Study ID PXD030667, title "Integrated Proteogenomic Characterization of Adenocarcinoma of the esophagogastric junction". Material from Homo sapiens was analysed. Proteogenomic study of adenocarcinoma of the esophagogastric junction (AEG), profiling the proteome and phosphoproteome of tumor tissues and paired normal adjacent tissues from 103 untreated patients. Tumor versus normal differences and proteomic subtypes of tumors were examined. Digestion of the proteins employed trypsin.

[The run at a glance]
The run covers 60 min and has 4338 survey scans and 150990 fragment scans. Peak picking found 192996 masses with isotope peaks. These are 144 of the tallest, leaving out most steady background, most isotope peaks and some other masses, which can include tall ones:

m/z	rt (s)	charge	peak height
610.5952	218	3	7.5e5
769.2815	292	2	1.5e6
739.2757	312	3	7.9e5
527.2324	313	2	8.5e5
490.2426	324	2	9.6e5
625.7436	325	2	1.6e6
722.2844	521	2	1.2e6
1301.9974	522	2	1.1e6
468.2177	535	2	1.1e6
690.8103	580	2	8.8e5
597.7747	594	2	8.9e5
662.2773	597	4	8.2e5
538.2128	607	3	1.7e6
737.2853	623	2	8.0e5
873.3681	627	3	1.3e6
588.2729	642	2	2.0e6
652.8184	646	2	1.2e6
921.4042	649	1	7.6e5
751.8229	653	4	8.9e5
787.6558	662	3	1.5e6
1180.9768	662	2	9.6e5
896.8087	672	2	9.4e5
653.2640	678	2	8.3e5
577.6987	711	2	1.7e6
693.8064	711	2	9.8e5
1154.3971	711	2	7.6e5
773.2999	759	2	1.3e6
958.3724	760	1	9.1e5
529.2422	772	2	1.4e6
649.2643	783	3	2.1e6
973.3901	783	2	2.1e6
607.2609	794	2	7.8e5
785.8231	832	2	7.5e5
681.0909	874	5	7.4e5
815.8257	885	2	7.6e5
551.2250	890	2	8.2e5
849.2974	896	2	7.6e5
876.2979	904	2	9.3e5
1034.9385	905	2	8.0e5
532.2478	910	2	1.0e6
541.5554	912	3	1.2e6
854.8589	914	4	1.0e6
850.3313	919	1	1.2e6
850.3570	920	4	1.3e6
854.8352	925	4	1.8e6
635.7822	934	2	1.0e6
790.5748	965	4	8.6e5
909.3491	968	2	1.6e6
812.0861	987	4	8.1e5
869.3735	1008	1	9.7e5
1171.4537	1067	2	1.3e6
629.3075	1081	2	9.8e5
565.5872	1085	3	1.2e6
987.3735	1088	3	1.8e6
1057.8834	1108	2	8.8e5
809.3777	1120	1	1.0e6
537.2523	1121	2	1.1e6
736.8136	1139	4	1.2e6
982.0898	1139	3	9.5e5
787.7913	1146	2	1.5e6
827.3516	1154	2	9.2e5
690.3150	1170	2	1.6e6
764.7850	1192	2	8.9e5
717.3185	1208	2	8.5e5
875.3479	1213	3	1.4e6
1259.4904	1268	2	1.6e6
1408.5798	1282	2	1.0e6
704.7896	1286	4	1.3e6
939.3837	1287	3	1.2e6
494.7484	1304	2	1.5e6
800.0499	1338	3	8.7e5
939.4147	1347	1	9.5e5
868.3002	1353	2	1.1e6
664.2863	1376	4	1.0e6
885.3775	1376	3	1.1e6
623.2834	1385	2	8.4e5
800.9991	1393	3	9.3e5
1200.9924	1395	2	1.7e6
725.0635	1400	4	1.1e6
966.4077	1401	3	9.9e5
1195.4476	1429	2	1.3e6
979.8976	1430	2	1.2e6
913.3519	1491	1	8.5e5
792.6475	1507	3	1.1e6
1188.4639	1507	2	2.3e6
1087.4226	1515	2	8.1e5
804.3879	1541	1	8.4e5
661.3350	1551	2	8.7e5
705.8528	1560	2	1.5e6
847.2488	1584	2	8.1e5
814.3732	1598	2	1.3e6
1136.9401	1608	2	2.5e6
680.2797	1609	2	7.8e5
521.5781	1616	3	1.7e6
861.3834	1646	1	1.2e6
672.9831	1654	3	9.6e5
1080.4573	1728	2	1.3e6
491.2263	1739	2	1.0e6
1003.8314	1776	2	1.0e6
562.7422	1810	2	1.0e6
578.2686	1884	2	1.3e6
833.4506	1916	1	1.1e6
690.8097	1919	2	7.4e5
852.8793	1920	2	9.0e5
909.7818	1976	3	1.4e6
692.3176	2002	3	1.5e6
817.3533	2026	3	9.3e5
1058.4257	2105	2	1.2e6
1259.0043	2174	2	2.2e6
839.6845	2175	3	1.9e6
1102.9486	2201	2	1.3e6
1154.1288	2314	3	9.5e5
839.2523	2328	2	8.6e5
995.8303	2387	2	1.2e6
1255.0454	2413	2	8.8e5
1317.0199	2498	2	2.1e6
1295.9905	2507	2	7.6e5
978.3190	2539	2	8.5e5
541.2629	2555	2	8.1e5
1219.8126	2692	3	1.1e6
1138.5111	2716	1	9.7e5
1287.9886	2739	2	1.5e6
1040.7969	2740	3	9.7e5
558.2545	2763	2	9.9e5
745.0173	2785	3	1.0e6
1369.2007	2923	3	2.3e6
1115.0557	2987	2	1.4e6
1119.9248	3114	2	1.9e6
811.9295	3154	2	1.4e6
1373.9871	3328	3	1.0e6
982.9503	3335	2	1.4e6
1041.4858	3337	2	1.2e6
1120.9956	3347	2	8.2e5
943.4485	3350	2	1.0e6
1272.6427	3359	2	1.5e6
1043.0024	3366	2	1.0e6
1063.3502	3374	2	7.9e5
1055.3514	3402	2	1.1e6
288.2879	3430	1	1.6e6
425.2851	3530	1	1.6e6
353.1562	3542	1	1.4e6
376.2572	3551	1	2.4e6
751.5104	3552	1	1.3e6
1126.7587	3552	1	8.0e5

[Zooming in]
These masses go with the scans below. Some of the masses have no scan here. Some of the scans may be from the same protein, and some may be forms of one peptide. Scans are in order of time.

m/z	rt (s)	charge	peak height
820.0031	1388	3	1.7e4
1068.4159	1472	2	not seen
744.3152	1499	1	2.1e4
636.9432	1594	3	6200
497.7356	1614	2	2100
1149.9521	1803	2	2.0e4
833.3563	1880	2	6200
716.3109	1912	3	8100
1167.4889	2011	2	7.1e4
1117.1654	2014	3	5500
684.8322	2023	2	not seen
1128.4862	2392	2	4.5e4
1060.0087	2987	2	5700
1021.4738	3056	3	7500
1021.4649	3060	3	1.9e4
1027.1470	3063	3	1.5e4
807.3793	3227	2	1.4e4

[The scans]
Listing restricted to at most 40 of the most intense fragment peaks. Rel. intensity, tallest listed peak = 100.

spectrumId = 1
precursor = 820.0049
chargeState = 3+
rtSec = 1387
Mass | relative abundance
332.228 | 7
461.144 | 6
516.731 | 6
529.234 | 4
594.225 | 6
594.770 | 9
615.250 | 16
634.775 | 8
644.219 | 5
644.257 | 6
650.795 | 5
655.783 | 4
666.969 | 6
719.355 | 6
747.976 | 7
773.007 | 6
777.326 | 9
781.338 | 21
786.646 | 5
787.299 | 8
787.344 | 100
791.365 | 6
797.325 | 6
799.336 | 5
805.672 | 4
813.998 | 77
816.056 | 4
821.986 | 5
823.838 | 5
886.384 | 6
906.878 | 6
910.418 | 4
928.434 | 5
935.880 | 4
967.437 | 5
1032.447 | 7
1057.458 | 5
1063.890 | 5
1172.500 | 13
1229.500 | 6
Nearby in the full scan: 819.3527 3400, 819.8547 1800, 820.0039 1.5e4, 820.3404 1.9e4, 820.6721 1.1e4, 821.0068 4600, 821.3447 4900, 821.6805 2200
Proposed sequence: SPSEC(cam)SLIASS(ph)PEENWPAC(cam)QK at M+1 - 15%; else S(ph)PSEC(cam)SLIASSPEENWPAC(cam)QK at M+1 - 10%; else SPSEC(cam)SLIAS(ph)SPEENWPAC(cam)QK at M+1 - 5%
The site of the modification is ambiguous.
From: Kinase D-interacting substrate of 220 kDa (KIDINS220, Q9ULH0), if the peptide is right
Peak labels for the leading candidate:
516.731: y8^2
813.998: p-NH3^3
886.384: y7-NH3
1032.447: b10

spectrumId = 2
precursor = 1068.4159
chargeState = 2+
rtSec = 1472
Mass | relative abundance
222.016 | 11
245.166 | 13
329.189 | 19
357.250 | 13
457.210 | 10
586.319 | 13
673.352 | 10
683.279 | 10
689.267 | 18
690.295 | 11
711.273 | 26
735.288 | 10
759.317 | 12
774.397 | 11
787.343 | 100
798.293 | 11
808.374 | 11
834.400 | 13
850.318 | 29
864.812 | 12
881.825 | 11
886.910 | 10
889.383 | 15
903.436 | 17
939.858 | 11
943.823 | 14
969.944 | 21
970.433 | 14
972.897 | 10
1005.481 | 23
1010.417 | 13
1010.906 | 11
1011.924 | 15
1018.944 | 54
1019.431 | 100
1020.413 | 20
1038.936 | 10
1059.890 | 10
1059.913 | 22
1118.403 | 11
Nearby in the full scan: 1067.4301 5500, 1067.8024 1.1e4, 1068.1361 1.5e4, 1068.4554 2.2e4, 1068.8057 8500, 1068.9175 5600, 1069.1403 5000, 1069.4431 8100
Proposed sequence: FDNKDDDS(ph)DTETSNDLPK - 75%; else FDNKDDDSDT(ph)ETSNDLPK - 15%
The site of the modification is ambiguous.
From: Zinc finger protein 639 (ZNF639, Q9UID6)
Peak labels for the leading candidate:
357.250: y3
586.319: y5
673.352: y6
735.288: b6
774.397: y7
850.318: b7
903.436: y8
1019.431: p-H3PO4^2
1059.913: p-NH3^2

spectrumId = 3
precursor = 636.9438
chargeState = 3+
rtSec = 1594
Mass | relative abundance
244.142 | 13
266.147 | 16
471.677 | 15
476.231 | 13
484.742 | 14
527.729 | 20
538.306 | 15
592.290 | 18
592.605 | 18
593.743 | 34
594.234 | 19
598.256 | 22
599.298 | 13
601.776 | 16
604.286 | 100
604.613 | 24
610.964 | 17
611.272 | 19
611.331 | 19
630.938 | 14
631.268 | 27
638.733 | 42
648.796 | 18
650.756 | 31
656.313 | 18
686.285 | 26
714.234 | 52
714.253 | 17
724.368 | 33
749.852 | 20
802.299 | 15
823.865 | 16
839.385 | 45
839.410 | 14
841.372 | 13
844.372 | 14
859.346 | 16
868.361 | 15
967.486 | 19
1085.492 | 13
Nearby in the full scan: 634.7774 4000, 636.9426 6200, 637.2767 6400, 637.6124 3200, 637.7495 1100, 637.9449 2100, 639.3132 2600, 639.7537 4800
Proposed sequence: SRS(ph)TSDLDKDDASYLR - 50%; else SRSTS(ph)DLDKDDASYLR - 25%; else SRST(ph)SDLDKDDASYLR - 15%; else S(ph)RSTSDLDKDDASYLR - 10%
The site of the modification is ambiguous.
From: Centrosomal protein of 192 kDa (CEP192, Q8TEP8)
Peak labels for the leading candidate:
244.142: b2
471.677: b8^2
538.306: y4
601.776: b11-H3PO4^2
604.286: p-H3PO4^3
630.938: p-H2O^3
631.268: p-NH3^3
650.756: b11^2
686.285: b12^2
714.253: b6
724.368: y6
749.852: y13^2
839.385: y7
844.372: b8-H3PO4
859.346: b15-NH3^2
967.486: y8

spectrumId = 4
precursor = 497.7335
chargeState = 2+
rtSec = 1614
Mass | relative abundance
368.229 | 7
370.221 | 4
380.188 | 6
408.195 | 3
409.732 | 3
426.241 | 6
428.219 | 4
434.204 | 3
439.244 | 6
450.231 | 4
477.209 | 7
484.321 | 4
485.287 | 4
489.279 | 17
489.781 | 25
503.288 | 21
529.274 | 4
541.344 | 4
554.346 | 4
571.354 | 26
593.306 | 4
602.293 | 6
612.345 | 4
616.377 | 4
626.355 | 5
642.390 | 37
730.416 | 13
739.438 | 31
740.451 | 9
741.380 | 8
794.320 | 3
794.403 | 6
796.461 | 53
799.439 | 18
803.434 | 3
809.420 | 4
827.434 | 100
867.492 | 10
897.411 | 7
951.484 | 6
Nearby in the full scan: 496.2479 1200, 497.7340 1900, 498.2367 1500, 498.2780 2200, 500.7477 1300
Proposed sequence: unidentified

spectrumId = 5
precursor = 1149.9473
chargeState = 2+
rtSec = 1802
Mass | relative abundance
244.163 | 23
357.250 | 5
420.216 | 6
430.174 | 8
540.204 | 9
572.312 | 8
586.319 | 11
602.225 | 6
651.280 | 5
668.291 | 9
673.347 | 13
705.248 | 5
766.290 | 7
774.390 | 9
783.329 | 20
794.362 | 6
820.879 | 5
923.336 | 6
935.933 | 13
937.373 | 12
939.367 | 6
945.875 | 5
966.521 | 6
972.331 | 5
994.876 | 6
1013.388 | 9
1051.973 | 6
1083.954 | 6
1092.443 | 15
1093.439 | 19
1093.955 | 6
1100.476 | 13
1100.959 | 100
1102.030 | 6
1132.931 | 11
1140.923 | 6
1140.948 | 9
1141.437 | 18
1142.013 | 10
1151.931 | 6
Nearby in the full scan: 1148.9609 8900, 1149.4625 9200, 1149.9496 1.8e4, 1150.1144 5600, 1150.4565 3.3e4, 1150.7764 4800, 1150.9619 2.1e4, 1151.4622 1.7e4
Proposed sequence: YFDNKDDDS(ph)DTETSNDLPK - 70%; else YFDNKDDDSDT(ph)ETSNDLPK - 25%
The site of the modification is ambiguous.
From: Zinc finger protein 639 (ZNF639, Q9UID6)
Peak labels for the leading candidate:
244.163: y2
357.250: y3
540.204: b4
586.319: y5
651.280: b5-NH3
668.291: b5
673.347: y6
766.290: b6-NH3
774.390: y7
783.329: b6
937.373: y16^2
945.875: y17-H3PO4^2
994.876: y17^2
1013.388: b8
1100.959: p-H3PO4^2
1140.948: p-H2O^2
1141.437: p-NH3^2

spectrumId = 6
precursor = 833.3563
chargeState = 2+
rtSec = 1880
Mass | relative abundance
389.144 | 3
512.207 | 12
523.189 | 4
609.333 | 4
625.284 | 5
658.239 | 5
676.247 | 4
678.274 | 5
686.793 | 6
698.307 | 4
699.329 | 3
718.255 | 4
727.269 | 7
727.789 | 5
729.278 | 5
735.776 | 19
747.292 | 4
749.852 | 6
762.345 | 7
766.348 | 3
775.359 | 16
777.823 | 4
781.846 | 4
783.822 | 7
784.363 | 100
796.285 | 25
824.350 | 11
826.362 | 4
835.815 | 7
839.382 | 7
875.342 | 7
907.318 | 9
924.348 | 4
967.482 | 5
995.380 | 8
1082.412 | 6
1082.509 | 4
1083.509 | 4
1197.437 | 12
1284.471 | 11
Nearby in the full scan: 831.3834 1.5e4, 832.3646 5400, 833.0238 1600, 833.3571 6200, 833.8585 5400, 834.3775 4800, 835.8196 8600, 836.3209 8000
Proposed sequence: S(ph)TSDLDKDDASYLR - 90%
From: Centrosomal protein of 192 kDa (CEP192, Q8TEP8)
Peak labels:
609.333: y5
699.329: y12^2
749.852: y13^2
784.363: p-H3PO4^2
824.350: p-H2O^2
839.382: y7
967.482: y8
1082.509: y9
1083.509: y9 isotope
1197.437: b11-H2O

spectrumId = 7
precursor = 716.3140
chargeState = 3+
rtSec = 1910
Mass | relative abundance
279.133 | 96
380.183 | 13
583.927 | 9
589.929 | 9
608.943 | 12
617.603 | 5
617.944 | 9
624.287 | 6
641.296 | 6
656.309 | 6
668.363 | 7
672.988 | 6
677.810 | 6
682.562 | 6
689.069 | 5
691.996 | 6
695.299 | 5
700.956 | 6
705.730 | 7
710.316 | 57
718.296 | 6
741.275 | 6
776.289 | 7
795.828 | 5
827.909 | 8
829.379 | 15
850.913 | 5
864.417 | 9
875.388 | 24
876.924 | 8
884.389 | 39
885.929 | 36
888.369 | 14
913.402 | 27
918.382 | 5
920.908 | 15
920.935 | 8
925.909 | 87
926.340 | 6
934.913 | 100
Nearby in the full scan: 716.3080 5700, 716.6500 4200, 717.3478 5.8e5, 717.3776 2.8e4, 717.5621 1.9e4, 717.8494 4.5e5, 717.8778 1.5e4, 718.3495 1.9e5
Proposed sequence: RAS(ph)HNELPHTELSSQTPY - 30%; else RASHNELPHTELS(ph)SQTPY - 5%
The site of the modification is ambiguous.
From: Kinase D-interacting substrate of 220 kDa (KIDINS220, Q9ULH0), if the peptide is right
Peak labels for the leading candidate:
279.133: y2
380.183: y3
710.316: p-H2O^3
875.388: b15-H2O^2
884.389: b15^2
885.929: b16-H3PO4^2
888.369: b7
925.909: b16-H2O^2
934.913: b16^2

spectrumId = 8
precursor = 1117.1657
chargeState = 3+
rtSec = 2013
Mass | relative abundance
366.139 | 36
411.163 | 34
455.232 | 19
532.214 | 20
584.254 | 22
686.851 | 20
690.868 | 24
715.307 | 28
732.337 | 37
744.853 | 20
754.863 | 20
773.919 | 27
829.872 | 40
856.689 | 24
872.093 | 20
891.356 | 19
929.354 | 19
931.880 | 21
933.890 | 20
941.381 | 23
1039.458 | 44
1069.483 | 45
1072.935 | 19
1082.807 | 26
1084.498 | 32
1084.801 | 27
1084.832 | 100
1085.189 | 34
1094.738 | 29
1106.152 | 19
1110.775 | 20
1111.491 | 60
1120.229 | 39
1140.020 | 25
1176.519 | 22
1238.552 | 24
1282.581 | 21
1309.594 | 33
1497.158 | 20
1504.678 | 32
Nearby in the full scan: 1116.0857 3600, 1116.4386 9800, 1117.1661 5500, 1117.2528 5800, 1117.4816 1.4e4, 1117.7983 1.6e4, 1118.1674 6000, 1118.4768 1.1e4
Proposed sequence: SGLSC(cam)QVGSATSHPVSC(cam)QEPIDEDQRIS(ph)PK - 60%
From: Centrosomal protein of 192 kDa (CEP192, Q8TEP8), if the peptide is right
Peak labels:
411.163: y3
584.254: y9^2
715.307: b7-NH3
732.337: b7
744.853: y12-H2O^2
1039.458: y17^2
1084.498: p-H3PO4^3
1084.832: p-H3PO4^3 isotope
1111.491: p-NH3^3
1309.594: y23^2
1504.678: b28-H3PO4^2

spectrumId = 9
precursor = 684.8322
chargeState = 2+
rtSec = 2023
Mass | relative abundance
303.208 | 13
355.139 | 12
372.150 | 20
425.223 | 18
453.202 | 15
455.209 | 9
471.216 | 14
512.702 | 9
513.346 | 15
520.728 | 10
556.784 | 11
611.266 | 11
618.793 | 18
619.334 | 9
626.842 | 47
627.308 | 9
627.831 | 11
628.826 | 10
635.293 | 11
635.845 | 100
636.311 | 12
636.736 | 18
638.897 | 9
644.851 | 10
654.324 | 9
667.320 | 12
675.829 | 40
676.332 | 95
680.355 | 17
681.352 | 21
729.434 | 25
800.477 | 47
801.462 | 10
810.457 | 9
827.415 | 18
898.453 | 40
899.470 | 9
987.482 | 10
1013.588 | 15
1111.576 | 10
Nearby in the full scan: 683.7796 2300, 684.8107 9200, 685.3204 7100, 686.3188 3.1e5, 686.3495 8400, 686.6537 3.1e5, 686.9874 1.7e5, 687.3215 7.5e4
Proposed sequence: EQNVAFS(ph)PLKR - 99%
From: Dihydropyrimidine dehydrogenase [NADP(+)] (DPYD, Q12882)
Peak labels:
303.208: y2
372.150: b3
453.202: b4-H2O
471.216: b4
513.346: y4
635.845: p-H3PO4^2
675.829: p-H2O^2
676.332: p-NH3^2
680.355: y5
729.434: y6-H3PO4
800.477: y7-H3PO4
827.415: y6
898.453: y7
1013.588: y9-H3PO4
1111.576: y9

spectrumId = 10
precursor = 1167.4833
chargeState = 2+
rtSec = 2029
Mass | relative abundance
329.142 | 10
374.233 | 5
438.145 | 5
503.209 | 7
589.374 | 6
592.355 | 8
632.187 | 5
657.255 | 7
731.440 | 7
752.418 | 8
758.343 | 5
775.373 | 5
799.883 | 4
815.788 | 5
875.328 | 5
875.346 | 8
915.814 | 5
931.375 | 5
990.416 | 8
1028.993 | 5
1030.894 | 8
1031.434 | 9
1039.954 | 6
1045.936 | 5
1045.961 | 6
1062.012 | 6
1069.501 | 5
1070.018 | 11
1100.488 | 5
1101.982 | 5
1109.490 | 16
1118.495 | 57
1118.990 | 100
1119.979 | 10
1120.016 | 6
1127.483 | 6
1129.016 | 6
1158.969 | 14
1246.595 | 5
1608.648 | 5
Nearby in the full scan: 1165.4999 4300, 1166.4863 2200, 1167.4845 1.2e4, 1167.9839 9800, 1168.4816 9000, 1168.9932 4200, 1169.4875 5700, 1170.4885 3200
Proposed sequence: no confident match

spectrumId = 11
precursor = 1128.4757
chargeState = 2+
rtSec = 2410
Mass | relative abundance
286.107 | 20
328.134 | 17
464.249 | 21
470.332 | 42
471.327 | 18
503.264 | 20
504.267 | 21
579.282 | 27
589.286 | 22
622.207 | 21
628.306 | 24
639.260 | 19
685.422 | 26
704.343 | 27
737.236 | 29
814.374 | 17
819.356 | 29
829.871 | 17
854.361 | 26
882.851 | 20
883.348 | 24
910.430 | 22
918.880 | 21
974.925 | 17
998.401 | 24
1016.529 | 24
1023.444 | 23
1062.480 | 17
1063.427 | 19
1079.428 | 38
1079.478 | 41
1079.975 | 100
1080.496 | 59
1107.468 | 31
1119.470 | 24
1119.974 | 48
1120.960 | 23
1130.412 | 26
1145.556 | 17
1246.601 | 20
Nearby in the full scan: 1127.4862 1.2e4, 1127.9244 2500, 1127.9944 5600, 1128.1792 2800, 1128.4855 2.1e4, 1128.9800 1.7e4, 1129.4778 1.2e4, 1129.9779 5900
Proposed sequence: LPS(ph)DEDESGTEESDNTPLLK - 85%
From: Kinase D-interacting substrate of 220 kDa (KIDINS220, Q9ULH0)
Peak labels:
470.332: y4
622.207: b5
639.260: b6-H3PO4
685.422: y6
737.236: b6
1016.529: y9
1063.427: y19-NH3^2
1079.478: p-H3PO4^2
1079.975: p-H3PO4^2 isotope
1119.470: p-H2O^2
1119.974: p-NH3^2
1145.556: y10
1246.601: y11

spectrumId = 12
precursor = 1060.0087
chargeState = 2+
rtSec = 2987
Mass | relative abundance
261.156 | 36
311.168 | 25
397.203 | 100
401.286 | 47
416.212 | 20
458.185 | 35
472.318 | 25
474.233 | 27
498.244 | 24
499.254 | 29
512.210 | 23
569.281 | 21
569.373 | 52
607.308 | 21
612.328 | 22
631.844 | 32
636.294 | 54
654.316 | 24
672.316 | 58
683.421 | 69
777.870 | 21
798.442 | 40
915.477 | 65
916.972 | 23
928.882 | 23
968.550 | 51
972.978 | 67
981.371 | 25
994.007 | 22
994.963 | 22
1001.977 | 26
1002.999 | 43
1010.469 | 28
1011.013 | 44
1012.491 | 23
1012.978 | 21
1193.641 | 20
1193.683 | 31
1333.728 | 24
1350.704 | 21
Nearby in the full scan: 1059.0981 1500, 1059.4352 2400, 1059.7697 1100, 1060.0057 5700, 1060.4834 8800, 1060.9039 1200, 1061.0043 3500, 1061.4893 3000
Proposed sequence: SSPGEITSS(ph)PQGLDNPALLR - 90%
From: Protein DDI1 homolog 2 (DDI2, Q5TDH0)
Peak labels:
401.286: y3
458.185: b5
472.318: y4
569.373: y5
631.844: y12-H3PO4^2
654.316: b7-H2O
672.316: b7
683.421: y6
798.442: y7
968.550: y9
972.978: y18^2
1011.013: p-H3PO4^2
1193.683: y11

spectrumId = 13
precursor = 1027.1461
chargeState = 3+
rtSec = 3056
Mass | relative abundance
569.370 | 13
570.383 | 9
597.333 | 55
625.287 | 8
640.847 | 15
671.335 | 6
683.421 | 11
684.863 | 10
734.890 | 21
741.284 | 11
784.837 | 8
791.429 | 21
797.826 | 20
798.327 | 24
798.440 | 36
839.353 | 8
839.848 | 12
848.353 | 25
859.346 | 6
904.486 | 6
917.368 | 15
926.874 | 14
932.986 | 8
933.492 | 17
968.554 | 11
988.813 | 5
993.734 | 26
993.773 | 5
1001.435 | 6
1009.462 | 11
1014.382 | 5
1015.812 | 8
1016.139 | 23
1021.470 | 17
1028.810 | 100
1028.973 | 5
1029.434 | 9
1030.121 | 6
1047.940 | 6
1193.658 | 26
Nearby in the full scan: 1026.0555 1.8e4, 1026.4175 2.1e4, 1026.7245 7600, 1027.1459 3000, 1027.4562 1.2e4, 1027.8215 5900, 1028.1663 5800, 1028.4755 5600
Proposed sequence: QPPGTQQSHSS(ph)PGEITSSPQGLDNPALLR - 45%; else QPPGTQQS(ph)HSSPGEITSSPQGLDNPALLR - 15%; else QPPGTQQSHS(ph)SPGEITSSPQGLDNPALLR - 15%; else QPPGT(ph)QQSHSSPGEITSSPQGLDNPALLR - 10%
The site of the modification is ambiguous.
From: Protein DDI1 homolog 2 (DDI2, Q5TDH0)
Peak labels for the leading candidate:
569.370: y5
597.333: y11^2
625.287: int(PQGLDN)
640.847: y12^2
683.421: y6
734.890: y14^2
741.284: b14-NH3^2
791.429: y15^2
797.826: b15-NH3^2
798.327: b15-NH3^2 isotope
798.440: y7
848.353: b16-NH3^2
932.986: y18^2
933.492: y18^2 isotope
968.554: y9
1021.470: p-NH3^3
1047.940: b20-NH3^2
1193.658: y11

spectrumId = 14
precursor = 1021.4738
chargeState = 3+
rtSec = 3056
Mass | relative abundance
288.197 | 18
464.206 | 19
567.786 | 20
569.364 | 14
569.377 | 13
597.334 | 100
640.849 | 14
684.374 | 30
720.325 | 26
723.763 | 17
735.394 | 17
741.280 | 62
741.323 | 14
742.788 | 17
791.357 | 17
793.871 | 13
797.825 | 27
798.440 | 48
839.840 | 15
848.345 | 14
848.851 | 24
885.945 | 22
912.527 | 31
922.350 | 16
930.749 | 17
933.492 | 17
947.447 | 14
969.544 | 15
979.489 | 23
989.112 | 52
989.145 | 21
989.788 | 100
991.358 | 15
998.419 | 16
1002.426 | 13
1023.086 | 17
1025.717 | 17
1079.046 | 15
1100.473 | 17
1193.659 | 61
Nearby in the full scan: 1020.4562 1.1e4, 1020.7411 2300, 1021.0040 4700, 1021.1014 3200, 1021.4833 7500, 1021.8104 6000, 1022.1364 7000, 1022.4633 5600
Proposed sequence: (pyro)-QPPGTQQSHSS(ph)PGEITSSPQGLDNPALLR - 45%; else (pyro)-QPPGTQQSHS(ph)SPGEITSSPQGLDNPALLR - 25%; else (pyro)-QPPGTQQS(ph)HSSPGEITSSPQGLDNPALLR - 20%
The site of the modification is ambiguous.
From: Protein DDI1 homolog 2 (DDI2, Q5TDH0)
Peak labels for the leading candidate:
288.197: y2
464.206: b5
569.377: y5
597.334: y11^2
640.849: y12^2
684.374: y13^2
720.325: b7
741.280: b14^2
797.825: b15^2
798.440: y7
839.840: b16-NH3^2
848.345: b16^2
848.851: b16^2 isotope
1100.473: b11-H3PO4
1193.659: y11

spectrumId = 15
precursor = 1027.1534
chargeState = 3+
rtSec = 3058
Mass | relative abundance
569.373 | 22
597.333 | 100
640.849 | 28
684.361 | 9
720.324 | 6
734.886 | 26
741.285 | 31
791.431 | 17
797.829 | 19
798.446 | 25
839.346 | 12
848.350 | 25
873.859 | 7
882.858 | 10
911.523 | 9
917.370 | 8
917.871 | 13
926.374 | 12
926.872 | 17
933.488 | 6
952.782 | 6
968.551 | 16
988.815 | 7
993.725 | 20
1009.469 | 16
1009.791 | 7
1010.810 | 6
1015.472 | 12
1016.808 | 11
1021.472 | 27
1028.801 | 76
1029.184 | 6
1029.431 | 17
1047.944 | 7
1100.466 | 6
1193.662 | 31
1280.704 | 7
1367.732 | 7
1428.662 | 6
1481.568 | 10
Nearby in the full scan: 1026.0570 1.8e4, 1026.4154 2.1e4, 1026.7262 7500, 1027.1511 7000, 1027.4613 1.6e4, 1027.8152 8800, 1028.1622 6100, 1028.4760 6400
Relative to scan 12, this peptide measures about 960.44 Da heavier. Recurring here: scan 12's y5, y7, y9 and y11.
Proposed sequence: QPPGTQQSHSS(ph)PGEITSSPQGLDNPALLR - 50%; else QPPGTQQSHS(ph)SPGEITSSPQGLDNPALLR - 15%; else QPPGTQQS(ph)HSSPGEITSSPQGLDNPALLR - 15%
The site of the modification is ambiguous.
From: Protein DDI1 homolog 2 (DDI2, Q5TDH0)
Peak labels for the leading candidate:
569.373: y5
597.333: y11^2
640.849: y12^2
684.361: y13^2
720.324: b7-NH3
734.886: y14^2
741.285: b14-NH3^2
791.431: y15^2
797.829: b15-NH3^2
798.446: y7
848.350: b16-NH3^2
911.523: y8
968.551: y9
1021.472: p-NH3^3
1047.944: b20-NH3^2
1193.662: y11
1280.704: y12
1367.732: y13
1481.568: b14-NH3

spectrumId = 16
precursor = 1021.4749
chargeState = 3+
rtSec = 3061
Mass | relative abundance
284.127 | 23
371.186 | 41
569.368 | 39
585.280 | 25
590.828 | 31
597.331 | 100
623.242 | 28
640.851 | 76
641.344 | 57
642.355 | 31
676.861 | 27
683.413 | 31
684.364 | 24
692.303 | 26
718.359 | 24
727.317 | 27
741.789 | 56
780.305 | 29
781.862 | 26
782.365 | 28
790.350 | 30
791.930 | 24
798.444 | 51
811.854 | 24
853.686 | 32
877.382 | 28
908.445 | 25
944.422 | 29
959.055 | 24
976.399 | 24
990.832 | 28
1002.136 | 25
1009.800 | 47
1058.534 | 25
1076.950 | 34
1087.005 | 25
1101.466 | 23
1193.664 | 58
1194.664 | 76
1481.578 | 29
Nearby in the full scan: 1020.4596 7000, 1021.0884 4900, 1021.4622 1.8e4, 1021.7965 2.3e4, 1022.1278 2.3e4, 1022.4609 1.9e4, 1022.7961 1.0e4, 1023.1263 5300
Compared with scan 12, this peptide measures about 943.40 Da heavier. Shared peaks include that scan's y5, y6, y7 and y11.
Proposed sequence: (pyro)-QPPGTQQSHSS(ph)PGEITSSPQGLDNPALLR - 55%; else (pyro)-QPPGTQQSHS(ph)SPGEITSSPQGLDNPALLR - 20%
The site of the modification is ambiguous.
From: Protein DDI1 homolog 2 (DDI2, Q5TDH0), if the peptide is right
Peak labels for the leading candidate:
569.368: y5
597.331: y11^2
640.851: y12^2
683.413: y6
684.364: y13^2
692.303: b14-H3PO4^2
790.350: b8-NH3
798.444: y7
944.422: b9
1193.664: y11
1194.664: y11 isotope
1481.578: b14

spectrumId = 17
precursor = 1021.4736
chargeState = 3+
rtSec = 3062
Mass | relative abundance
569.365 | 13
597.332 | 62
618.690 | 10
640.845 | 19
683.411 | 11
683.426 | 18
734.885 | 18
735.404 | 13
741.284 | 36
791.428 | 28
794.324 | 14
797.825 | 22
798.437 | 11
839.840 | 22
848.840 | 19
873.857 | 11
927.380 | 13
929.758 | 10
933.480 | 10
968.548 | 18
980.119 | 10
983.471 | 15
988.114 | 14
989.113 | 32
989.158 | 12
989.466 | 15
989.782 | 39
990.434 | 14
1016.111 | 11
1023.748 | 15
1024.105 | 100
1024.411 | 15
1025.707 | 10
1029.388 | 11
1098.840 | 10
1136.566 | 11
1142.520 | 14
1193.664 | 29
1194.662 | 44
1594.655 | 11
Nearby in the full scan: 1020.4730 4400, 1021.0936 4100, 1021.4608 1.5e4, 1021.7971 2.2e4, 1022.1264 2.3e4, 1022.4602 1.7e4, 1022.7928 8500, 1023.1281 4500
Relative to scan 12, this peptide measures about 943.40 Da heavier. Recurring here: that scan's y5, y6, y7, y9 and y11.
Proposed sequence: (pyro)-QPPGTQQSHSS(ph)PGEITSSPQGLDNPALLR - 50%; else (pyro)-QPPGTQQSHS(ph)SPGEITSSPQGLDNPALLR - 20%; else (pyro)-QPPGTQQS(ph)HSSPGEITSSPQGLDNPALLR - 15%; else (pyro)-QPPGT(ph)QQSHSSPGEITSSPQGLDNPALLR - 5%
The site of the modification is ambiguous.
From: Protein DDI1 homolog 2 (DDI2, Q5TDH0)
Peak labels for the leading candidate:
569.365: y5
597.332: y11^2
640.845: y12^2
683.426: y6
734.885: y14^2
741.284: b14^2
791.428: y15^2
797.825: b15^2
798.437: y7
839.840: b16-NH3^2
927.380: b9-NH3
968.548: y9
1193.664: y11
1594.655: b15

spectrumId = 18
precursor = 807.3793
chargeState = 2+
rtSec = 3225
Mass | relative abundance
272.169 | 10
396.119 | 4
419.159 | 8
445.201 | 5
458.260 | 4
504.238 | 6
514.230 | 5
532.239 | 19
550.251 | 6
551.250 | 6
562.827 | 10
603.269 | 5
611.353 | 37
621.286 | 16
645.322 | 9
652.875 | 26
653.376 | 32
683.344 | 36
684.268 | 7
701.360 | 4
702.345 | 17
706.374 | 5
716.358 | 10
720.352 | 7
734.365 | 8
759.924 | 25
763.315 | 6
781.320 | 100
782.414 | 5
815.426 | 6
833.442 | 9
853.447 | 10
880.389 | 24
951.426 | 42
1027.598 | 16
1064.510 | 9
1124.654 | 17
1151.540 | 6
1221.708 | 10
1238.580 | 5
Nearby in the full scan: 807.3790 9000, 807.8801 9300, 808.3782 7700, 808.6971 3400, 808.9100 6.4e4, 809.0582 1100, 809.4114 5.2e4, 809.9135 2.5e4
Proposed sequence: IDFSSIAVPGTSS(ph)PR - 75%; else IDFSSIAVPGTS(ph)SPR - 15%; else IDFSSIAVPGT(ph)SSPR - 5%
The site of the modification is ambiguous.
From: Protein DDI1 homolog 2 (DDI2, Q5TDH0)
Peak labels for the leading candidate:
272.169: y2
445.201: b4-H2O
532.239: b5-H2O
550.251: b5
645.322: b6-H2O
683.344: y7-H3PO4
684.268: y6
706.374: a7
716.358: b7-H2O
734.365: b7
763.315: y7-H2O
781.320: y7
782.414: y8-H3PO4
815.426: b8-H2O
833.442: b8
853.447: y9-H3PO4
880.389: y8
951.426: y9
1064.510: y10
1151.540: y11
1238.580: y12

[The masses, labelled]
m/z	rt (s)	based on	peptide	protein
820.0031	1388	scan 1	SPSEC(cam)SLIASS(ph)PEENWPAC(cam)QK at M+1 (only a guess)	KIDINS220, if the peptide is right
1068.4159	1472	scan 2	FDNKDDDS(ph)DTETSNDLPK (site uncertain)	ZNF639
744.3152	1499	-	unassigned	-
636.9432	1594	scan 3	SRS(ph)TSDLDKDDASYLR (site uncertain)	CEP192
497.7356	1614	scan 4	unassigned	-
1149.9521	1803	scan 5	YFDNKDDDS(ph)DTETSNDLPK (site uncertain)	ZNF639
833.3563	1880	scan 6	S(ph)TSDLDKDDASYLR	CEP192
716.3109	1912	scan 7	RAS(ph)HNELPHTELSSQTPY (only a guess)	KIDINS220, if the peptide is right
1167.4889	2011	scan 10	unassigned	-
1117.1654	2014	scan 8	SGLSC(cam)QVGSATSHPVSC(cam)QEPIDEDQRIS(ph)PK (uncertain)	CEP192, if the peptide is right
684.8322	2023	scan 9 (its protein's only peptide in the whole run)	EQNVAFS(ph)PLKR	DPYD (rests on one peptide)
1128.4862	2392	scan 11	LPS(ph)DEDESGTEESDNTPLLK	KIDINS220
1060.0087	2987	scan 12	SSPGEITSS(ph)PQGLDNPALLR	DDI2
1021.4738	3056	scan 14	(pyro)-QPPGTQQSHSS(ph)PGEITSSPQGLDNPALLR (site uncertain)	DDI2
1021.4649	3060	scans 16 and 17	(pyro)-QPPGTQQSHSS(ph)PGEITSSPQGLDNPALLR (uncertain)	DDI2, if the peptide is right
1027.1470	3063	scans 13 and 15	QPPGTQQSHSS(ph)PGEITSSPQGLDNPALLR (site uncertain)	DDI2
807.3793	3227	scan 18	IDFSSIAVPGTSS(ph)PR (site uncertain)	DDI2

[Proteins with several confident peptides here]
- Scans 2 and 5: 2 peptides of Zinc finger protein 639 (ZNF639, Q9UID6). These scans cover residues 52-70 of its 485 residues.
- Scans 3 and 6: 2 peptides of Centrosomal protein of 192 kDa (CEP192, Q8TEP8). These scans cover residues 563-578 of its 2537 residues. Scan 8 may belong here too.
- Scans 12, 13, 14, 15, 17 and 18: 3 peptides of Protein DDI1 homolog 2 (DDI2, Q5TDH0). These scans cover residues 94-108 and 111-139 of its 399 residues. Scan 16 may belong here too.